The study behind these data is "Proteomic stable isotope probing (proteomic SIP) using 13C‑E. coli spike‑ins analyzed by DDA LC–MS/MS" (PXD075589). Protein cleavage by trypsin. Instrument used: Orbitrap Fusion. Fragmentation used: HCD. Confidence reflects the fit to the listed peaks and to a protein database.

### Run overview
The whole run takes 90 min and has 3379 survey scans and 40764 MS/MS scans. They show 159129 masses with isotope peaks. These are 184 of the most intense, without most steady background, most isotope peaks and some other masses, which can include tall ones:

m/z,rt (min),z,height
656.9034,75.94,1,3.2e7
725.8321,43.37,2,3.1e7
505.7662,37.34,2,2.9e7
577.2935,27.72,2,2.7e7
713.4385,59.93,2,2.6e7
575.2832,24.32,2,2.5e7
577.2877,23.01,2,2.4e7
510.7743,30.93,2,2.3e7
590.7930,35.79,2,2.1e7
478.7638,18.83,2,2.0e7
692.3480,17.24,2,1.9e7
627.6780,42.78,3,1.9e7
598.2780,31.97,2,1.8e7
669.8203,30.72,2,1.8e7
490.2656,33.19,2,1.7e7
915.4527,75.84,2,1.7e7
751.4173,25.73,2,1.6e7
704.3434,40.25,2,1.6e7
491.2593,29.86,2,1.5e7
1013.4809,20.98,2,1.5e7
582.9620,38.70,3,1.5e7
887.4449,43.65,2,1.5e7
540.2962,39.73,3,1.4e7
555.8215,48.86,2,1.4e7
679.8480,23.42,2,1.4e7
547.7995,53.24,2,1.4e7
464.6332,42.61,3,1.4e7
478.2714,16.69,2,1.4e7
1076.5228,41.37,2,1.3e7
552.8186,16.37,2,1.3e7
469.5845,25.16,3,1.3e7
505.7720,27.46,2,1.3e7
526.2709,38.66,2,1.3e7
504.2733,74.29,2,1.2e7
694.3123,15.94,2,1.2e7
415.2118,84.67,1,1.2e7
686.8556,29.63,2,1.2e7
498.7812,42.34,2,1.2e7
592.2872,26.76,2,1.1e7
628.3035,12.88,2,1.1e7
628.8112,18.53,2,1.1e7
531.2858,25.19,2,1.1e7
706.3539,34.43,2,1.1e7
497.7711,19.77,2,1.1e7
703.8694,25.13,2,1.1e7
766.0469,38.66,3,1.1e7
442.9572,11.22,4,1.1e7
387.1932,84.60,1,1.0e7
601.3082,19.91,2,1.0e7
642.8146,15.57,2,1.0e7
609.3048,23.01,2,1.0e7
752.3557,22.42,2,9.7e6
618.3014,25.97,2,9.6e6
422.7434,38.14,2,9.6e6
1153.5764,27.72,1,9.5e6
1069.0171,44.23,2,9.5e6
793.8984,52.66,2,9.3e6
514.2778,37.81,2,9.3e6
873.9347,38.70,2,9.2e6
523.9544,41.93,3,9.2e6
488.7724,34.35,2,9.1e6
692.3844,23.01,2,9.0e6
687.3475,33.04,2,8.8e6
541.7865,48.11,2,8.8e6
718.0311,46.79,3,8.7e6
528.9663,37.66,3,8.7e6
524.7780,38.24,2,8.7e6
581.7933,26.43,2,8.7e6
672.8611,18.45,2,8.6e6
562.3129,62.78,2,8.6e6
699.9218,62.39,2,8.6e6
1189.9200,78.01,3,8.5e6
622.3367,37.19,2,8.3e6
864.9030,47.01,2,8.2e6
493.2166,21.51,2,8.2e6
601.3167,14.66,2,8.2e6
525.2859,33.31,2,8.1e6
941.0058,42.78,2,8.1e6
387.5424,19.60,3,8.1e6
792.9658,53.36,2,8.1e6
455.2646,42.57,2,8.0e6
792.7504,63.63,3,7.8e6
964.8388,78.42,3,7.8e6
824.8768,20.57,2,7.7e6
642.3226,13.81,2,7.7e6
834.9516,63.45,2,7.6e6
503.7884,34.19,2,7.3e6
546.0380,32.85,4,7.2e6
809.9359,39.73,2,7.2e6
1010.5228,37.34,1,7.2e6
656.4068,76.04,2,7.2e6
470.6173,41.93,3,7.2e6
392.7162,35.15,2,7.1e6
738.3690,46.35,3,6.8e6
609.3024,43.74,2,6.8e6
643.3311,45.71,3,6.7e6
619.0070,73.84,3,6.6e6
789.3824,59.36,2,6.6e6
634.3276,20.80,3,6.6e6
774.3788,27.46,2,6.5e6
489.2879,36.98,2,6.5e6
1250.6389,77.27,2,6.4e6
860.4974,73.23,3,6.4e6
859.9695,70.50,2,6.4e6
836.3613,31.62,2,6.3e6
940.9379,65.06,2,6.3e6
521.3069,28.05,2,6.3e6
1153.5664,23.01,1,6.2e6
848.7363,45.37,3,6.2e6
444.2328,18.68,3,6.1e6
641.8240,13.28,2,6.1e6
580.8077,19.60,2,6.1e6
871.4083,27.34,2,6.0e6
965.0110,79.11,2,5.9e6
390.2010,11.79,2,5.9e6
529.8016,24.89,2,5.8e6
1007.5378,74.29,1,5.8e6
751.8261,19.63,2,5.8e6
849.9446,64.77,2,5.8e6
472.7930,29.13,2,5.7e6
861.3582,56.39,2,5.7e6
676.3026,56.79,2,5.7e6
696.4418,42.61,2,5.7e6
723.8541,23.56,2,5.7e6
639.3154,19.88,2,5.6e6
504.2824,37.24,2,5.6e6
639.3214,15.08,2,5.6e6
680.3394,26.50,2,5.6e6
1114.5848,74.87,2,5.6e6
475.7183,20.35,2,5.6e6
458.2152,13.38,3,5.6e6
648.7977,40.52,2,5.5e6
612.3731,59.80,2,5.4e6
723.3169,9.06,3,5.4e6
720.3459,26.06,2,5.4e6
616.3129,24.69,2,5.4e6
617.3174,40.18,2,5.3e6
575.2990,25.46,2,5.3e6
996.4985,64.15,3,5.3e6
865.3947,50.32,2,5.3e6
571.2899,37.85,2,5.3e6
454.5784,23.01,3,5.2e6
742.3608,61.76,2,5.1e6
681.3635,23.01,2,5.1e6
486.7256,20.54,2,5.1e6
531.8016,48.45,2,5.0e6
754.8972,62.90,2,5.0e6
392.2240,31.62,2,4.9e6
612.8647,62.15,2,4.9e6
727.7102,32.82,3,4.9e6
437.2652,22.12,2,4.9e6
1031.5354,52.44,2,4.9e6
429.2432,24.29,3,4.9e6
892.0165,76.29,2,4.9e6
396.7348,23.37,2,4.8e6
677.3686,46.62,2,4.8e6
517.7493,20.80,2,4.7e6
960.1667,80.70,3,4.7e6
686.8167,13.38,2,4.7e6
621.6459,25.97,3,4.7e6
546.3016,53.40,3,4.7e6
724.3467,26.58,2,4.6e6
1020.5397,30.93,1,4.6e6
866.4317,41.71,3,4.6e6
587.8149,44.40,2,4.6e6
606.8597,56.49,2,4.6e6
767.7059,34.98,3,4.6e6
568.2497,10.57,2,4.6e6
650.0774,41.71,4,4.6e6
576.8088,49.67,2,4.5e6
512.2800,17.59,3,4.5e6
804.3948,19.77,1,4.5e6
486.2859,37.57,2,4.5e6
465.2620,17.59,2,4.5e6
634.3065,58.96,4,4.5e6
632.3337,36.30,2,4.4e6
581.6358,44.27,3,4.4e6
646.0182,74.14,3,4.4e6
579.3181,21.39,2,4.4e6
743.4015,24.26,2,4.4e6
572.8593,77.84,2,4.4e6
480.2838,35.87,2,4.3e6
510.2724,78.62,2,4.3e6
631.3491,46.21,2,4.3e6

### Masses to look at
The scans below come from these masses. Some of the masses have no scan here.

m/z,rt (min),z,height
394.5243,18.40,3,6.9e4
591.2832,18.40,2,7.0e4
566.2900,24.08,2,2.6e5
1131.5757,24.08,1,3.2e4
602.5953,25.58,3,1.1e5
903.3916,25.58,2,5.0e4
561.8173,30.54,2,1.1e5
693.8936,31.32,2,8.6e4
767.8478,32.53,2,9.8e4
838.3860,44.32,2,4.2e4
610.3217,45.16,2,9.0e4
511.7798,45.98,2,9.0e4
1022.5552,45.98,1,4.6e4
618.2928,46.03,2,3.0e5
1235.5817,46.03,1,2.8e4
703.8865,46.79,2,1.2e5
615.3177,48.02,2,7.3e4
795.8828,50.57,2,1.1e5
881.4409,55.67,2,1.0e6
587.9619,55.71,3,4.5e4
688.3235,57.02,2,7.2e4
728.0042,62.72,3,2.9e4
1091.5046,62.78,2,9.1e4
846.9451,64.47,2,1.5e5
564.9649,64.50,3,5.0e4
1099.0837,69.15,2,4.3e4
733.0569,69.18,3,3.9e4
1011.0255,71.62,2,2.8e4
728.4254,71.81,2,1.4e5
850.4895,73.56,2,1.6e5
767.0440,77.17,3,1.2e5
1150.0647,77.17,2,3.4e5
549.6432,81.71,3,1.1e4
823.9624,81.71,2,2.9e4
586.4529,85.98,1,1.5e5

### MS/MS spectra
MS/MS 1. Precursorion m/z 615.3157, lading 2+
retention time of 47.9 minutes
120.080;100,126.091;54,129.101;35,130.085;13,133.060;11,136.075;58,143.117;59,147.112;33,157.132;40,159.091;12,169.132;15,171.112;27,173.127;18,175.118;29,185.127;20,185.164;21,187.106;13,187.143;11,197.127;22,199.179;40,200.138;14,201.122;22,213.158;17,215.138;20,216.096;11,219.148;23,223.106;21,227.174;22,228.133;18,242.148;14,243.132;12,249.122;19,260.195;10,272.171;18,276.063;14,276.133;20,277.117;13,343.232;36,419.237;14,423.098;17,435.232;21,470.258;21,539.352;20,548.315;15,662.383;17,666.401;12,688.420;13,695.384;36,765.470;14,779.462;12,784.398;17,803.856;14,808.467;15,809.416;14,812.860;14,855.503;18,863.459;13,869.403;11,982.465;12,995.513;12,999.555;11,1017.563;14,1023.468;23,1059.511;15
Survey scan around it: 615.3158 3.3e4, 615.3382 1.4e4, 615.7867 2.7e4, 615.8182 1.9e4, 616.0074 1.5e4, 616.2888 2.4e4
Best match: GISYM[Oxidation]FLTGPK (90%)
Explained peaks: 147.11 [y1], 662.38 [y6], 809.42 [y7], 1059.51 [y9], 171.11 [b2], 129.10 [y1-H2O], 130.09 [y1-NH3], 995.51 [y9-CH4SO], 143.12 [a2], 120.08 [immonium F], 136.08 [immonium Y]

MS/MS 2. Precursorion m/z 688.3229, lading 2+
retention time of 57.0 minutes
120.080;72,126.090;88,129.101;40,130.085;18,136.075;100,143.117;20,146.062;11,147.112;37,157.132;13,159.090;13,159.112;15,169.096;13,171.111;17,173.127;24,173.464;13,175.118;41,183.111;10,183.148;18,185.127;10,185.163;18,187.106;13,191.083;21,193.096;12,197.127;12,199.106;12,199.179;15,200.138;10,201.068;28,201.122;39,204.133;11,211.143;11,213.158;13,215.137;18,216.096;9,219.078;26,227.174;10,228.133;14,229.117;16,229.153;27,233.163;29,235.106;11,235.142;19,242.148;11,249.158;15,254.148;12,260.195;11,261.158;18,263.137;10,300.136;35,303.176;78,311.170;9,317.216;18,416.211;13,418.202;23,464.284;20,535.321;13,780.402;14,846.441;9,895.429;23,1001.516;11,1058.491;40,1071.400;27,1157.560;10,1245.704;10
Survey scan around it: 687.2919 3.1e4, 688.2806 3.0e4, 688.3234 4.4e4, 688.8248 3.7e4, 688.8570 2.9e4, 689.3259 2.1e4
Best match: MSVYDNMAFGLK (99%)
Explained peaks: 147.11 [y1], 260.20 [y2], 317.22 [y3], 464.28 [y4], 535.32 [y5], 780.40 [y7], 895.43 [y8], 1058.49 [y9], 1157.56 [y10], 219.08 [b2], 129.10 [y1-H2O], 130.09 [y1-NH3], 201.07 [b2-H2O], 300.14 [b3-H2O], 191.08 [a2], 120.08 [immonium F], 136.08 [immonium Y]

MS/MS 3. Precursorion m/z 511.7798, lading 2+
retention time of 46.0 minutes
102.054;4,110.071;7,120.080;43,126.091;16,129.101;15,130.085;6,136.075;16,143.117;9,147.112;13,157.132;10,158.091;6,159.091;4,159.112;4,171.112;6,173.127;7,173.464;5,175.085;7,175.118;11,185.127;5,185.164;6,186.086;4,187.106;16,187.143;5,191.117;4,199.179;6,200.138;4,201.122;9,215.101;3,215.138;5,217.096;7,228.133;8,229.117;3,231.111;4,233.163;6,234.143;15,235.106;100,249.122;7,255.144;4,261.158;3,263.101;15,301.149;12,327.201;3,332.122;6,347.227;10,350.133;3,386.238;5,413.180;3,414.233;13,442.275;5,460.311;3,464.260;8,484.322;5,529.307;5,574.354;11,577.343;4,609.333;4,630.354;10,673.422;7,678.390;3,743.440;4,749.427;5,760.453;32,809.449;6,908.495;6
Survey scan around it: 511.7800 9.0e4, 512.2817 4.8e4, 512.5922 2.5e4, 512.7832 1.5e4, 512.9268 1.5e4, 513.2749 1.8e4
Best match: DFSVNIISK (99%)
Explained peaks: 147.11 [y1], 234.14 [y2], 347.23 [y3], 460.31 [y4], 574.35 [y5], 673.42 [y6], 760.45 [y7], 263.10 [b2], 350.13 [b3], 129.10 [y1-H2O], 130.09 [y1-NH3], 332.12 [b3-H2O], 235.11 [a2], 159.11 [internal-SV-CO], 173.13 [internal-IS-CO], 187.11 [internal-SV], 200.14 [internal-NI-CO], 201.12 [internal-IS], 228.13 [internal-NI], 301.15 [internal-SVN], 327.20 [internal-VNI], 414.23 [internal-SVNI], 120.08 [immonium F]

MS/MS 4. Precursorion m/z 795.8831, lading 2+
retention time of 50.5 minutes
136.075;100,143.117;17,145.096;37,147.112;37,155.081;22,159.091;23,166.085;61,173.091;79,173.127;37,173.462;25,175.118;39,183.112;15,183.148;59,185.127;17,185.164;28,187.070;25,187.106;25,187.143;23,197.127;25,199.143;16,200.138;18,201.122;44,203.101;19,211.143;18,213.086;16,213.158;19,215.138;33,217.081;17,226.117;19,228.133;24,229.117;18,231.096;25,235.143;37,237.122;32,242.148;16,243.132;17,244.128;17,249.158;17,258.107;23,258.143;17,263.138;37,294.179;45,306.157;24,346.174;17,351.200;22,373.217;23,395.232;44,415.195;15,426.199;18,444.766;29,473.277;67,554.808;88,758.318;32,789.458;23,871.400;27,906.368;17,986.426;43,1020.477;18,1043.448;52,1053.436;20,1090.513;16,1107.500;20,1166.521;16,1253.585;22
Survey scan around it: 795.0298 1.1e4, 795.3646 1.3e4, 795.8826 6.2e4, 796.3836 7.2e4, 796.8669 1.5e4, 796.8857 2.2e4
Best match: FSHSGNQLDGPITAF (90%)
Explained peaks: 166.09 [y1], 237.12 [y2], 758.32 [b7], 871.40 [b8], 986.43 [b9], 1043.45 [b10], 1253.59 [b12]

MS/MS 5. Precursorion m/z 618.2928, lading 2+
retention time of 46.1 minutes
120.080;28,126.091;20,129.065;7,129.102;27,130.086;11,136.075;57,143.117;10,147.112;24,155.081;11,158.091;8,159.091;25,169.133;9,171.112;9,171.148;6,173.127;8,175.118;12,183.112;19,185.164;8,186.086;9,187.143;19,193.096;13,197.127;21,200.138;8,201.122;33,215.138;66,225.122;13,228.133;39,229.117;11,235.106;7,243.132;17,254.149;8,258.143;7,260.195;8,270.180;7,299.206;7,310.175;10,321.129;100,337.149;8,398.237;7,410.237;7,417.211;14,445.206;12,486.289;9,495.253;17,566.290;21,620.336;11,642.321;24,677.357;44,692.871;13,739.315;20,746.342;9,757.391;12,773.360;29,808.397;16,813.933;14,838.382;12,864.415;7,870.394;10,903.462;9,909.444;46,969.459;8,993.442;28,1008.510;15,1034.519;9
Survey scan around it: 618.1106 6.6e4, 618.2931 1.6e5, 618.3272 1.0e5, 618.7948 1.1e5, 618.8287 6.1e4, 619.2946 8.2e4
Best match: EIGFM[Oxidation]FGQYK (99%)
Explained peaks: 147.11 [y1], 310.18 [y2], 495.25 [y4], 642.32 [y5], 993.44 [y8], 243.13 [b2], 129.10 [y1-H2O], 130.09 [y1-NH3], 225.12 [b2-H2O], 215.14 [a2], 120.08 [immonium F], 136.08 [immonium Y]

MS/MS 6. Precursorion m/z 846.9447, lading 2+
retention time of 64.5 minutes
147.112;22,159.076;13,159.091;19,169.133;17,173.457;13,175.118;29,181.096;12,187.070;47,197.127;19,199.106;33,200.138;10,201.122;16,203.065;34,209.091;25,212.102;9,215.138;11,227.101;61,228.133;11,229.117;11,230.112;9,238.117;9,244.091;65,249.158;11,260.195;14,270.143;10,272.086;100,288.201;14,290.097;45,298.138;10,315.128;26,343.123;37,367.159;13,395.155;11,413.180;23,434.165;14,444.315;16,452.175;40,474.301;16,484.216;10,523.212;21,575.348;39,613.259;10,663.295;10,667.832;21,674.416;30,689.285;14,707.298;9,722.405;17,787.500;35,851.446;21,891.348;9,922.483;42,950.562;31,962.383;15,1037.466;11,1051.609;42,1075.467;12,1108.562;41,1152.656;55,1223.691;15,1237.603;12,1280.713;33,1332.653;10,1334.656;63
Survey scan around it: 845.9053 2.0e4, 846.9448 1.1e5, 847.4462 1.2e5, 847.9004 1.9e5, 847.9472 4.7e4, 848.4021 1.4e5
Best match: EPGEGATTYLVTSVLR (99%)
Explained peaks: 175.12 [y1], 288.20 [y2], 474.30 [y4], 575.35 [y5], 674.42 [y6], 787.50 [y7], 950.56 [y8], 1051.61 [y9], 1152.66 [y10], 1223.69 [y11], 1280.71 [y12], 227.10 [b2], 209.09 [b2-H2O], 395.16 [b4-H2O], 452.18 [b5-H2O], 523.21 [b6-H2O], 199.11 [a2], 212.10 [internal-GAT-H2O], 230.11 [internal-GAT], 244.09 [internal-GEG], 315.13 [internal-GEGA]

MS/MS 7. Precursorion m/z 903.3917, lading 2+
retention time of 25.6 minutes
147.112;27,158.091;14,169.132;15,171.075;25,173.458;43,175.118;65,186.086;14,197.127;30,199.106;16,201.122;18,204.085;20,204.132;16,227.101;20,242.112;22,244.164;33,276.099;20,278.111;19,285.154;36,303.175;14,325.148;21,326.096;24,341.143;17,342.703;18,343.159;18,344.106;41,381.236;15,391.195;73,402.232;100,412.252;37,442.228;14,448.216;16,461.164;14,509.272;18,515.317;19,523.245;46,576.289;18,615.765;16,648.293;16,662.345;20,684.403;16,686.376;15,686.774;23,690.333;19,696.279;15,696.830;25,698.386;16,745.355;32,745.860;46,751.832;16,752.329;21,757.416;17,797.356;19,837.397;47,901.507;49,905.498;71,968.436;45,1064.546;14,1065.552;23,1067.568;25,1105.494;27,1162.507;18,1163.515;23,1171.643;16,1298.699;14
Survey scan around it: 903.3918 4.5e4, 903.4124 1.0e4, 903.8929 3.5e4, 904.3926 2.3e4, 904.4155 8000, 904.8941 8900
Best match: STDPENGHMFNC[Carbamidomethyl]IQR (99%)
Explained peaks: 175.12 [y1], 303.18 [y2], 576.29 [y4], 690.33 [y5], 837.40 [y6], 968.44 [y7], 1105.49 [y8], 1162.51 [y9], 751.83 [y12 2+], 158.09 [y1-NH3], 171.08 [b2-H2O], 752.33 [y12 2+ isotope], 1163.52 [y9 isotope]

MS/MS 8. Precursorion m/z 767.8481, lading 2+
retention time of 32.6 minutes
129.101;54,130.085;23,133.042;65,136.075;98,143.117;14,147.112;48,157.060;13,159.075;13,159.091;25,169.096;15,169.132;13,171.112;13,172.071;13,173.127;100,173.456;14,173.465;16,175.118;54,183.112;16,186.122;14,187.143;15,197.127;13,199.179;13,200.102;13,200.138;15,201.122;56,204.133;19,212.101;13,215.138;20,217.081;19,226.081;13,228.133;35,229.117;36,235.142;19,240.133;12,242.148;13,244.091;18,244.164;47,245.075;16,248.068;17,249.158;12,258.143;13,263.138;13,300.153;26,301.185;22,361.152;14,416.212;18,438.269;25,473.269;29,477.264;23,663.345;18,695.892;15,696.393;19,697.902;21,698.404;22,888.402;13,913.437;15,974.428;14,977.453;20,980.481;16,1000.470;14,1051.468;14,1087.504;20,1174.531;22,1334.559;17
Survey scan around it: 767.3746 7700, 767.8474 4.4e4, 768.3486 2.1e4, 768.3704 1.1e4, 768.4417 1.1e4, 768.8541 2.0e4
Best match: SIC[Carbamidomethyl]SSSSYWGSSVK (99%)
Explained peaks: 147.11 [y1], 477.26 [y5], 663.35 [y6], 913.44 [y8], 1000.47 [y9], 1087.50 [y10], 1174.53 [y11], 1334.56 [y12], 201.12 [b2], 361.15 [b3], 129.10 [y1-H2O], 130.09 [y1-NH3], 183.11 [b2-H2O], 173.13 [a2], 133.04 [immonium C(cam)], 136.08 [immonium Y], 159.09 [immonium W]

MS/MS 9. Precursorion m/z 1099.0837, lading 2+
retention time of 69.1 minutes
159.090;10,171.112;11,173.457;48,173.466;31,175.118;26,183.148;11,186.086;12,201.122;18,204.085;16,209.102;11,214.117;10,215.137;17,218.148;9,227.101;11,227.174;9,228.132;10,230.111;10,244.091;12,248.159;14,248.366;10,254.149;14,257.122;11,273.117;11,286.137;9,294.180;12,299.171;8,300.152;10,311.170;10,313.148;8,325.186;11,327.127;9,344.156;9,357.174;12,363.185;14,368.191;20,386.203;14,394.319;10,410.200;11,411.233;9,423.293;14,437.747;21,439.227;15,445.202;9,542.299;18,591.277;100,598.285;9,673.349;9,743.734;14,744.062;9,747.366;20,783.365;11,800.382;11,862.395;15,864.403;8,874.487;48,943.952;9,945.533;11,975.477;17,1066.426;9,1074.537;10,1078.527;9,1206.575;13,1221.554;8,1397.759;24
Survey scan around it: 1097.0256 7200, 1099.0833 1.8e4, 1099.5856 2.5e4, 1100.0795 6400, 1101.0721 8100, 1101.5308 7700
Best match: GGASLAASNAPLIVIDGVPMDTK (99%)
Explained peaks: 248.16 [y2], 363.19 [y3], 591.28 [y5], 747.37 [y7], 862.40 [y8], 975.48 [y9], 1074.54 [y10], 1397.76 [y13], 186.09 [b3], 273.12 [b4], 386.20 [b5], 800.38 [b10], 368.19 [b5-H2O], 439.23 [b6-H2O], 783.37 [b10-NH3], 230.11 [internal-AAS], 254.15 [internal-GVP], 286.14 [internal-IDG], 344.16 [internal-AASN], 423.29 [internal-PLIV]

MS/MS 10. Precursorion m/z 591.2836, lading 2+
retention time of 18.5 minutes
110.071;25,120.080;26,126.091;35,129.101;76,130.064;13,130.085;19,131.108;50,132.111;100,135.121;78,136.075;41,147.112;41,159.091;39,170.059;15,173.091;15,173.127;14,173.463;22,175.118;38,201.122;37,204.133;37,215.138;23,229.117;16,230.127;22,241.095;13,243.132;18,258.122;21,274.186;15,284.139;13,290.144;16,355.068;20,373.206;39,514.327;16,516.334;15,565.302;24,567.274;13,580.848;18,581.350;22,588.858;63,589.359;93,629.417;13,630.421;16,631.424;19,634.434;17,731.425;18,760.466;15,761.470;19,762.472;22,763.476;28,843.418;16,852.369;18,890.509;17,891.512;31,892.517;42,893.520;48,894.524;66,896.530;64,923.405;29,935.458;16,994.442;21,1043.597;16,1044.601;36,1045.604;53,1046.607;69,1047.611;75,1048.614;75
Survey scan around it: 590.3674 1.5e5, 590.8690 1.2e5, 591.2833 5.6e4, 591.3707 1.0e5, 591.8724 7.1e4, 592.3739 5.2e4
Best match: GSGHYITFDGK (90%)
Explained peaks: 147.11 [y1], 204.13 [y2], 567.27 [y5], 284.14 [y5 2+], 843.42 [y7], 129.10 [y1-H2O], 130.09 [y1-NH3], 110.07 [immonium H], 120.08 [immonium F], 136.08 [immonium Y]

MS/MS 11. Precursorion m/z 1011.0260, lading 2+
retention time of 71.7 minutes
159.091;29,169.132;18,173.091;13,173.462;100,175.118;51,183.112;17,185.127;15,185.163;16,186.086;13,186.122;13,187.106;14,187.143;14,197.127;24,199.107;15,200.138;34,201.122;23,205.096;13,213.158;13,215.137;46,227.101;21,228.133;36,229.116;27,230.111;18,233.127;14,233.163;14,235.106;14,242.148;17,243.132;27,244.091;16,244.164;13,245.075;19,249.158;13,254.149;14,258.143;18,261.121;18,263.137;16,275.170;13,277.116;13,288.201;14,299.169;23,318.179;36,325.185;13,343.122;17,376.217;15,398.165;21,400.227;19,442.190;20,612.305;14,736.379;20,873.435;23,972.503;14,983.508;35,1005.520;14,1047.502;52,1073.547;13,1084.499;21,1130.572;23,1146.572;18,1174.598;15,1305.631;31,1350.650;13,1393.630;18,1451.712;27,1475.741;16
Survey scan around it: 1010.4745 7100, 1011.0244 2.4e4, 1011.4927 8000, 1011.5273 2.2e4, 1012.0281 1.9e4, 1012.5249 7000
Best match: FGILDGLMTTVHSTTATQK (99%)
Explained peaks: 275.17 [y2], 376.22 [y3], 736.38 [y7], 873.44 [y8], 972.50 [y9], 1073.55 [y10], 1174.60 [y11], 1305.63 [y12], 1475.74 [y14], 205.10 [b2], 318.18 [b3], 258.14 [y2-NH3], 1130.57 [b11-H2O]

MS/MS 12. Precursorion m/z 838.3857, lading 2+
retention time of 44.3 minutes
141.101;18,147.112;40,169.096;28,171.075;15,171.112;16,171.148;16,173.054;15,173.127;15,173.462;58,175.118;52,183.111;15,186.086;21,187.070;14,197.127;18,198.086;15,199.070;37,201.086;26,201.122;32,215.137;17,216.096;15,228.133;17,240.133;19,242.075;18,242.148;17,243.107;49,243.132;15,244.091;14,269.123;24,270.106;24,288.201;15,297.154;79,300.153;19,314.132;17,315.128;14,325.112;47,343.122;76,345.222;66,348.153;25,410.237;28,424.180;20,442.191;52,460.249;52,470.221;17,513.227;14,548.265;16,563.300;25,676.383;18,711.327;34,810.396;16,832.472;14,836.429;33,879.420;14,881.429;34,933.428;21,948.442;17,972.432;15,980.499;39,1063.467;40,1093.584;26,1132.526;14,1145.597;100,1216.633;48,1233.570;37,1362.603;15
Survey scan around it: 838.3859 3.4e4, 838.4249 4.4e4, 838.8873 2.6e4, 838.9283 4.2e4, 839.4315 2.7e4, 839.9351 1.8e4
Best match: ANGAEGIDDEMIN[Deamidated]GIR (99%)
Explained peaks: 175.12 [y1], 288.20 [y2], 345.22 [y3], 460.25 [y4], 948.44 [y8], 1063.47 [y9], 1233.57 [y11], 1362.60 [y12], 186.09 [b2], 243.11 [b3], 300.15 [internal-EGI], 315.13 [internal-GAEG]

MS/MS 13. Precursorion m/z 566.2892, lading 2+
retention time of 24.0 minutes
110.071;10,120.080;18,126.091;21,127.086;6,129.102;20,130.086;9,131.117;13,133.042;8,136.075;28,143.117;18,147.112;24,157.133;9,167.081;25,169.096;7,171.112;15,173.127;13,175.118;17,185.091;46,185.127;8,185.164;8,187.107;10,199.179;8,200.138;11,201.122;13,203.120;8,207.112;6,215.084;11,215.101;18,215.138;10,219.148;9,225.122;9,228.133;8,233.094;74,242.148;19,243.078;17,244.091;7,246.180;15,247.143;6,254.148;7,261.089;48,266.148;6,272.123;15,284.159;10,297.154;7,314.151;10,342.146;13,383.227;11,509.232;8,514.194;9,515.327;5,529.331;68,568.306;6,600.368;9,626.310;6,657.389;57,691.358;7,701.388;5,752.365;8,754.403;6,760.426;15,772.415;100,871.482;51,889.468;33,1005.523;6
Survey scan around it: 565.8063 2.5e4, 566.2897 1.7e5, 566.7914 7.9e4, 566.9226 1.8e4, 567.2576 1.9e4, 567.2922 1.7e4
Best match: EMVDGAPSVVK (99%)
Explained peaks: 147.11 [y1], 246.18 [y2], 529.33 [y5], 600.37 [y6], 657.39 [y7], 772.42 [y8], 871.48 [y9], 261.09 [b2], 129.10 [y1-H2O], 130.09 [y1-NH3], 754.40 [y8-H2O], 243.08 [b2-H2O], 342.15 [b3-H2O], 514.19 [b5-H2O], 233.09 [a2], 167.08 [internal-PS-H2O], 169.10 [internal-AP], 185.09 [internal-PS], 187.11 [internal-SV], 215.10 [internal-VD], 244.09 [internal-DGA], 266.15 [internal-PSV-H2O], 272.12 [internal-VDG], 284.16 [internal-PSV], 383.23 [internal-PSVV]

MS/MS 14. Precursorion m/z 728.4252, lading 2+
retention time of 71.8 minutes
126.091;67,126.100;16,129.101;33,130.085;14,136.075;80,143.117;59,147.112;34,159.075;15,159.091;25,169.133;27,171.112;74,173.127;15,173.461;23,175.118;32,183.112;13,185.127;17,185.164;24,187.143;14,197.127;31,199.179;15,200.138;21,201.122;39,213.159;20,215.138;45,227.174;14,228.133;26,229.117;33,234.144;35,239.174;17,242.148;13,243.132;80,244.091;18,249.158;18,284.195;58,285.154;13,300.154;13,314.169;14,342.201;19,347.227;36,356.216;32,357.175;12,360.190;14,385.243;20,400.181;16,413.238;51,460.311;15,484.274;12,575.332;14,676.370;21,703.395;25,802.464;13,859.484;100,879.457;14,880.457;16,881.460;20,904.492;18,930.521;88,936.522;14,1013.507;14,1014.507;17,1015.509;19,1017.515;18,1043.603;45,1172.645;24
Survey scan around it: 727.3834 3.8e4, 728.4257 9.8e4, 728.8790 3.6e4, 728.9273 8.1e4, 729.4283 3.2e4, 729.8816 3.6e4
Best match: AVLELAGVQDILSK (99%)
Explained peaks: 147.11 [y1], 234.14 [y2], 347.23 [y3], 460.31 [y4], 575.33 [y5], 703.40 [y6], 802.46 [y7], 859.48 [y8], 930.52 [y9], 1043.60 [y10], 1172.65 [y11], 171.11 [b2], 284.20 [b3], 413.24 [b4], 129.10 [y1-H2O], 130.09 [y1-NH3], 143.12 [a2], 385.24 [a4], 228.13 [internal-AGV], 242.15 [internal-LAG], 285.15 [internal-GVQ], 314.17 [internal-ELA], 342.20 [internal-VLE], 356.22 [internal-LEL], 357.18 [internal-QDI], 400.18 [internal-GVQD]

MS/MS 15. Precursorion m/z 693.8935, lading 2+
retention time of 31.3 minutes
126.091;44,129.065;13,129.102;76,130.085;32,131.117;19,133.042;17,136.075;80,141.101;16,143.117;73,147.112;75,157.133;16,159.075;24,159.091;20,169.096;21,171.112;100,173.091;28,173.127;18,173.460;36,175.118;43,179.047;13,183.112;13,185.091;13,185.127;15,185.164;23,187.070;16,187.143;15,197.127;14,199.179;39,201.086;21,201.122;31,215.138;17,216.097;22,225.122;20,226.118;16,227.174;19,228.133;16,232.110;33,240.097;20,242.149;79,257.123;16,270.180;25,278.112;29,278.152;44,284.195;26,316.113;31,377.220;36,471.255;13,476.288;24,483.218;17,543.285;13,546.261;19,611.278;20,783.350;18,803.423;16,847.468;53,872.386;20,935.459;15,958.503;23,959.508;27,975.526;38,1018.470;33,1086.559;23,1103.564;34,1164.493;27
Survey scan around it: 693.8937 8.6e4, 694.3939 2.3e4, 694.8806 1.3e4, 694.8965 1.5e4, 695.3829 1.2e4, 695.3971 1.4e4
Best match: AVIQQGTNVVVMK (99%)
Explained peaks: 147.11 [y1], 278.15 [y2], 377.22 [y3], 476.29 [y4], 847.47 [y8], 975.53 [y9], 171.11 [b2], 284.20 [b3], 129.10 [y1-H2O], 130.09 [y1-NH3], 958.50 [y9-NH3], 1086.56 [y10-NH3], 543.29 [y10-H2O 2+], 143.12 [a2], 959.51 [y9-NH3 isotope]

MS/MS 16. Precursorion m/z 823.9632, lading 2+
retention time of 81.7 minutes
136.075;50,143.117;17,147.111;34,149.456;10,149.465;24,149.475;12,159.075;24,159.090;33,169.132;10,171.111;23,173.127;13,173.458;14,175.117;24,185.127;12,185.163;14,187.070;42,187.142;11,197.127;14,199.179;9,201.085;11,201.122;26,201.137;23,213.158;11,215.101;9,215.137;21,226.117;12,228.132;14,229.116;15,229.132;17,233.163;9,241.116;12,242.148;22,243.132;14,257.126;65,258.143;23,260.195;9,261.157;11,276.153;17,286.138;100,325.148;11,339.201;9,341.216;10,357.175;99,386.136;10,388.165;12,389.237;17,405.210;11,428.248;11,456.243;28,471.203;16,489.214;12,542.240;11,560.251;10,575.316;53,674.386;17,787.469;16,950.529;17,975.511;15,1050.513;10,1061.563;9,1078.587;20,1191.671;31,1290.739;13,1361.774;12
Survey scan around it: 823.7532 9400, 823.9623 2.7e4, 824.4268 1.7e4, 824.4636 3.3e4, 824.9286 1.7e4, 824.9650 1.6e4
Best match: DAVAVIQYLVWLEK (99%)
Explained peaks: 147.11 [y1], 276.15 [y2], 389.24 [y3], 575.32 [y4], 674.39 [y5], 787.47 [y6], 950.53 [y7], 1078.59 [y8], 1191.67 [y9], 1290.74 [y10], 1361.77 [y11], 187.07 [b2], 286.14 [b3], 357.18 [b4], 456.24 [b5], 1061.56 [y8-NH3], 159.08 [a2], 258.14 [a3], 428.25 [a5], 143.12 [internal-AV-CO], 171.11 [internal-AV], 185.16 [internal-VI-CO], 213.16 [internal-VI], 215.14 [internal-LE-CO], 242.15 [internal-IQ], 243.13 [internal-LE], 341.22 [internal-VIQ], 405.21 [internal-IQY], 136.08 [immonium Y], 159.09 [immonium W]

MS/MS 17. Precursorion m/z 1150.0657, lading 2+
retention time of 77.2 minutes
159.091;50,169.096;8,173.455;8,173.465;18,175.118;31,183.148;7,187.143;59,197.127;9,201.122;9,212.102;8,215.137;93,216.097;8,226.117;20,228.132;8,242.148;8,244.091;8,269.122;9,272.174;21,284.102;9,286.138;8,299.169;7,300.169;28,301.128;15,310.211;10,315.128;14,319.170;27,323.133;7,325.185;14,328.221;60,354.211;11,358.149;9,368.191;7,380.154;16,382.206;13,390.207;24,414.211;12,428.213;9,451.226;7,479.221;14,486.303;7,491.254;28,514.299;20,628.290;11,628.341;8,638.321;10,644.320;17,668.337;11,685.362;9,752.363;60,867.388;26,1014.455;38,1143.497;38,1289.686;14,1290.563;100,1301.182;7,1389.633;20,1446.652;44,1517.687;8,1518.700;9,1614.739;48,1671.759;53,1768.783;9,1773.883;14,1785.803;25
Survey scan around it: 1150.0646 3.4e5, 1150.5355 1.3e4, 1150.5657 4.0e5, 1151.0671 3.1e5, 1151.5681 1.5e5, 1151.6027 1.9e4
Best match: TILWNGPAGVFEFDNFTAGSR (99%)
Explained peaks: 175.12 [y1], 319.17 [y3], 390.21 [y4], 491.25 [y5], 638.32 [y6], 752.36 [y7], 867.39 [y8], 1014.46 [y9], 1143.50 [y10], 1290.56 [y11], 1389.63 [y12], 1446.65 [y13], 1517.69 [y14], 1614.74 [y15], 1671.76 [y16], 1785.80 [y17], 215.14 [b2], 328.22 [b3], 514.30 [b4], 628.34 [b5], 685.36 [b6], 1768.78 [y17-NH3], 197.13 [b2-H2O], 310.21 [b3-H2O], 668.34 [b6-NH3], 187.14 [a2], 486.30 [a4], 169.10 [internal-PA], 216.10 [internal-AGS], 226.12 [internal-GPA], 228.13 [internal-AGV], 269.12 [internal-NGP], 272.17 [internal-LW-CO], 300.17 [internal-LW], 301.13 [internal-WN], 325.19 [internal-PAGV], 358.15 [internal-WNG], 414.21 [internal-LWN], 159.09 [immonium W], 1518.70 [y14 isotope]

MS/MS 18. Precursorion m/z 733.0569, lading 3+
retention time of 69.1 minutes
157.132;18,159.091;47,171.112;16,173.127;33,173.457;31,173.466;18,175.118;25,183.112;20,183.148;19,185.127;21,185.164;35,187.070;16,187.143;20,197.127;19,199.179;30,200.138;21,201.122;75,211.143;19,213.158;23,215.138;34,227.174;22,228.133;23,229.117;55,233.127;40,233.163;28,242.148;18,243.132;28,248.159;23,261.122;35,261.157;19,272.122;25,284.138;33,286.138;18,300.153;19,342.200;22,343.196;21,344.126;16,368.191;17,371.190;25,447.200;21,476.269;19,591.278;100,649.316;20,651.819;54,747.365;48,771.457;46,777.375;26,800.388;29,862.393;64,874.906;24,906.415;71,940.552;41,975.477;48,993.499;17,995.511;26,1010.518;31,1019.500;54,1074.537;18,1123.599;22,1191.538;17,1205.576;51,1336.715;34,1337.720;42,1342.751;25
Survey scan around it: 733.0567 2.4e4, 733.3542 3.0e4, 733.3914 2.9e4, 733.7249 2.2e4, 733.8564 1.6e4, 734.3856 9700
The same neutral mass as scan 9, in a different charge state and at about the same time. Shared peaks include that scan's b10, y2, y5, y7, y8, y9 and y10.
Best match: GGASLAASNAPLIVIDGVPMDTK (90%)
Explained peaks: 248.16 [y2], 591.28 [y5], 747.37 [y7], 862.39 [y8], 975.48 [y9], 1074.54 [y10], 800.39 [b10], 1010.52 [b12], 1123.60 [b13], 368.19 [b5-H2O], 993.50 [b12-NH3], 272.12 [internal-DGV], 286.14 [internal-IDG], 343.20 [internal-ASLA], 344.13 [internal-PMD]

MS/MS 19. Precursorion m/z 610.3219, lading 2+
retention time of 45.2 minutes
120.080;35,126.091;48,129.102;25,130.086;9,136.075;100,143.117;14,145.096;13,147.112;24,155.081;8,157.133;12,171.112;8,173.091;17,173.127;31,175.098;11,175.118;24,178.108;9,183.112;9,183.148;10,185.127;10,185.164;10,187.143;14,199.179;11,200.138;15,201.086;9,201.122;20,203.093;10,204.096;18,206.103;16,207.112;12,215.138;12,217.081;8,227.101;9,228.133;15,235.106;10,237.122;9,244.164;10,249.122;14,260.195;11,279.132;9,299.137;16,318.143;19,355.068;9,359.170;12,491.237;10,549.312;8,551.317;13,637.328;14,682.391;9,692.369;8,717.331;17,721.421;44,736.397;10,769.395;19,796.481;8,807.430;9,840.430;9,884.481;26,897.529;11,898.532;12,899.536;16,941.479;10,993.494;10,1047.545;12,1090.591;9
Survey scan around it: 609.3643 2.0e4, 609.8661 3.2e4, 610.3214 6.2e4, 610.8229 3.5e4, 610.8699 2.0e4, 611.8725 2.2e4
Best match: ATYYGIGYALK (99%)
Explained peaks: 147.11 [y1], 260.20 [y2], 551.32 [y5], 721.42 [y7], 884.48 [y8], 1047.55 [y9], 173.09 [b2], 129.10 [y1-H2O], 130.09 [y1-NH3], 155.08 [b2-H2O], 318.14 [b3-H2O], 145.10 [a2], 228.13 [internal-GIG], 136.08 [immonium Y]
Likely interfering peptide: EFTAGYVQFR (2+, m/z 609.30): 175.12 [y1], 549.31 [y4], 769.40 [y6], 840.43 [y7], 941.48 [y8]

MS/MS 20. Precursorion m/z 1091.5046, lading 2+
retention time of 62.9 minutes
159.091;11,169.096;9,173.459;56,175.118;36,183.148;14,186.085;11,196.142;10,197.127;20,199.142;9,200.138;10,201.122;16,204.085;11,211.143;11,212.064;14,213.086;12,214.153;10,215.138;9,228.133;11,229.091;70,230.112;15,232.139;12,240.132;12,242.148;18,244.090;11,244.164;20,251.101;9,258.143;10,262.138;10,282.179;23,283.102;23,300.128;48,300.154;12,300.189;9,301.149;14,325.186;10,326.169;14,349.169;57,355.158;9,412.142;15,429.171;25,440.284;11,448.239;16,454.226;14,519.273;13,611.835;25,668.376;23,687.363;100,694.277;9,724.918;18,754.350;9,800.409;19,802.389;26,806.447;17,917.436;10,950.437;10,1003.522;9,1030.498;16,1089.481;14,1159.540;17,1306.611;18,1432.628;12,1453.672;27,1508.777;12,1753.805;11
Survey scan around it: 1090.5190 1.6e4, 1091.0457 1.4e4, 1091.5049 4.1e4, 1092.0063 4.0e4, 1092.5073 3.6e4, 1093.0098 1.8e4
Best match: NNAETQAFFEEVDPAAVSDK (99%)
Explained peaks: 262.14 [y2], 349.17 [y3], 448.24 [y4], 519.27 [y5], 687.36 [y7], 802.39 [y8], 1030.50 [y10], 1159.54 [y11], 1306.61 [y12], 1453.67 [y13], 1753.81 [y16], 229.09 [b2], 300.13 [b3], 429.17 [b4], 754.35 [y14-NH3 2+], 212.06 [b2-NH3], 283.10 [b3-NH3], 412.14 [b4-NH3], 169.10 [internal-PA], 186.09 [internal-NA], 213.09 [internal-DP], 230.11 [internal-TQ], 240.13 [internal-PAA], 242.15 [internal-AAV], 258.14 [internal-AVS], 301.15 [internal-TQA], 355.16 [internal-DPAA]

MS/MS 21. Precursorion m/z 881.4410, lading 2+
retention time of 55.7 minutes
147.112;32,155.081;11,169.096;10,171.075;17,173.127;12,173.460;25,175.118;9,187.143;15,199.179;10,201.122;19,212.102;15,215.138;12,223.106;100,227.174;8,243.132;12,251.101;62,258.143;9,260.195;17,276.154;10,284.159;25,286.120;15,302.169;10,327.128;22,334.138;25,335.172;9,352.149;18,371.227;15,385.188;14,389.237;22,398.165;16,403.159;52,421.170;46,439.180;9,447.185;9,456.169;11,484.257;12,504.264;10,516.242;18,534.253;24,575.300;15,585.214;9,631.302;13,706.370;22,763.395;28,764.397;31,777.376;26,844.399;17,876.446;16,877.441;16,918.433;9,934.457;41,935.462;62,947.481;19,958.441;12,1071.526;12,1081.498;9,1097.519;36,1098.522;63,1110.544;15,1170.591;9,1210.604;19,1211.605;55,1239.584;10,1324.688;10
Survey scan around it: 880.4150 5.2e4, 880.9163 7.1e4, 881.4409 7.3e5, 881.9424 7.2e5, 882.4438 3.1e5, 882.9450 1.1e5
Best match: SYTSILYGNGPGYELK (99%)
Explained peaks: 147.11 [y1], 260.20 [y2], 389.24 [y3], 706.37 [y6], 763.40 [y7], 877.44 [y8], 934.46 [y9], 1097.52 [y10], 1210.60 [y11], 251.10 [b2], 352.15 [b3], 439.18 [b4], 371.23 [y3-H2O], 334.14 [b3-H2O], 421.17 [b4-H2O], 534.25 [b5-H2O], 223.11 [a2], 212.10 [internal-GPG], 284.16 [internal-TSI-H2O], 302.17 [internal-TSI], 447.19 [internal-PGYE]

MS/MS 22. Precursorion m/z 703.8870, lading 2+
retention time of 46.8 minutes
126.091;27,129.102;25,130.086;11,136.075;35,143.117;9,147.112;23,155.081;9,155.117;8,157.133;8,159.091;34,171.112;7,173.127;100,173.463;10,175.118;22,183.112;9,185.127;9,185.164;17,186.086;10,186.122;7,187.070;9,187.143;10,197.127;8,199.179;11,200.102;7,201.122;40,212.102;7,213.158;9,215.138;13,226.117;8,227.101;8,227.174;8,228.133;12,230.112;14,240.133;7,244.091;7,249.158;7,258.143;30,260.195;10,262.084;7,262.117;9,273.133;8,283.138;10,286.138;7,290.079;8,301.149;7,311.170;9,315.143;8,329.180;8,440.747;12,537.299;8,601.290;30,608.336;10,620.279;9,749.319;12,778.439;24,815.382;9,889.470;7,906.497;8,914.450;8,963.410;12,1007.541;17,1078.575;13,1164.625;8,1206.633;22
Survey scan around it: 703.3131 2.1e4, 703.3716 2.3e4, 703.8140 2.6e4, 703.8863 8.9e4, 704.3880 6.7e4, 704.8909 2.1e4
Best match: TVGAATQGLANYLK (99%)
Explained peaks: 147.11 [y1], 260.20 [y2], 537.30 [y4], 608.34 [y5], 778.44 [y7], 906.50 [y8], 1007.54 [y9], 1078.58 [y10], 1206.63 [y12], 201.12 [b2], 258.14 [b3], 329.18 [b4], 129.10 [y1-H2O], 130.09 [y1-NH3], 889.47 [y8-NH3], 183.11 [b2-H2O], 240.13 [b3-H2O], 311.17 [b4-H2O], 173.13 [a2], 143.12 [internal-GL-CO], 157.13 [internal-LA-CO], 171.11 [internal-GL], 185.13 [internal-LA], 186.09 [internal-QG], 200.10 [internal-GAA], 212.10 [internal-TQ-H2O], 228.13 [internal-VGA], 230.11 [internal-TQ], 283.14 [internal-ATQ-H2O], 301.15 [internal-ATQ], 136.08 [immonium Y]

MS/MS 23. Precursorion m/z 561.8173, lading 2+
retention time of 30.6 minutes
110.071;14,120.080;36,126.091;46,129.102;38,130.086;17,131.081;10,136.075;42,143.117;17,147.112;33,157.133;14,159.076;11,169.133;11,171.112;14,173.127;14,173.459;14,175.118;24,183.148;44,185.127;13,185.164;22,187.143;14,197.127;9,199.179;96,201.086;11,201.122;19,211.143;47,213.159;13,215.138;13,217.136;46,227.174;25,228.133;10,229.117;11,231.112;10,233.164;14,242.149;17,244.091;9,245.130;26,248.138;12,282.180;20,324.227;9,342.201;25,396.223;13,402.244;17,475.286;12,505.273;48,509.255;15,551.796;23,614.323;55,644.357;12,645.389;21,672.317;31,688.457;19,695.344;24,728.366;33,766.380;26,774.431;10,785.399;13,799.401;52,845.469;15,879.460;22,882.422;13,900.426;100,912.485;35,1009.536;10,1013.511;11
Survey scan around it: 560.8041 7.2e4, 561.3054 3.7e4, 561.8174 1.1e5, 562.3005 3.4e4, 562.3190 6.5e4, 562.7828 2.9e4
Best match: LPLANPDLNR (99%)
Explained peaks: 175.12 [y1], 402.24 [y3], 614.32 [y5], 728.37 [y6], 799.40 [y7], 912.49 [y8], 1009.54 [y9], 505.27 [y9 2+], 211.14 [b2], 324.23 [b3], 183.15 [a2], 282.18 [internal-PLA], 396.22 [internal-PLAN]

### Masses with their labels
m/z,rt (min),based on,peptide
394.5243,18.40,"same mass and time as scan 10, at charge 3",GSGHYITFDGK
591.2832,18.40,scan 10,GSGHYITFDGK
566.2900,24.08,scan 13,EMVDGAPSVVK
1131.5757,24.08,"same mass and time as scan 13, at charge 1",EMVDGAPSVVK
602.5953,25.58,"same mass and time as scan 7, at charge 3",STDPENGHMFNC[Carbamidomethyl]IQR
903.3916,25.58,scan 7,STDPENGHMFNC[Carbamidomethyl]IQR
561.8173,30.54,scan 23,LPLANPDLNR
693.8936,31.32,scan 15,AVIQQGTNVVVMK
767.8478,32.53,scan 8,SIC[Carbamidomethyl]SSSSYWGSSVK
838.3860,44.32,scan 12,ANGAEGIDDEMIN[Deamidated]GIR
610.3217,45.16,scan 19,ATYYGIGYALK
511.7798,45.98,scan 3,DFSVNIISK
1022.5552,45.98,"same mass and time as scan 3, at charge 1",DFSVNIISK
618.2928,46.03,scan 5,EIGFM[Oxidation]FGQYK
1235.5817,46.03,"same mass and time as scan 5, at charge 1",EIGFM[Oxidation]FGQYK
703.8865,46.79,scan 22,TVGAATQGLANYLK
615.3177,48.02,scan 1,GISYM[Oxidation]FLTGPK
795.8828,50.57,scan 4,FSHSGNQLDGPITAF
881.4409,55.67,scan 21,SYTSILYGNGPGYELK
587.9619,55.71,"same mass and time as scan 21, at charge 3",SYTSILYGNGPGYELK
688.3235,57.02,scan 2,MSVYDNMAFGLK
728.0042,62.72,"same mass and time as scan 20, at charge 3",NNAETQAFFEEVDPAAVSDK
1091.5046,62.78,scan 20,NNAETQAFFEEVDPAAVSDK
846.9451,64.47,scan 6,EPGEGATTYLVTSVLR
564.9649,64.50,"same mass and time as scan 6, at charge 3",EPGEGATTYLVTSVLR
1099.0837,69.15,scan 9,GGASLAASNAPLIVIDGVPMDTK
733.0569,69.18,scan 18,GGASLAASNAPLIVIDGVPMDTK
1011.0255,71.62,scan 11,FGILDGLMTTVHSTTATQK
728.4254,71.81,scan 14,AVLELAGVQDILSK
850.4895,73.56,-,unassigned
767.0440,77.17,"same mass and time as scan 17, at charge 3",TILWNGPAGVFEFDNFTAGSR
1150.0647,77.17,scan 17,TILWNGPAGVFEFDNFTAGSR
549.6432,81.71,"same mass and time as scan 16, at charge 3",DAVAVIQYLVWLEK
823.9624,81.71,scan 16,DAVAVIQYLVWLEK
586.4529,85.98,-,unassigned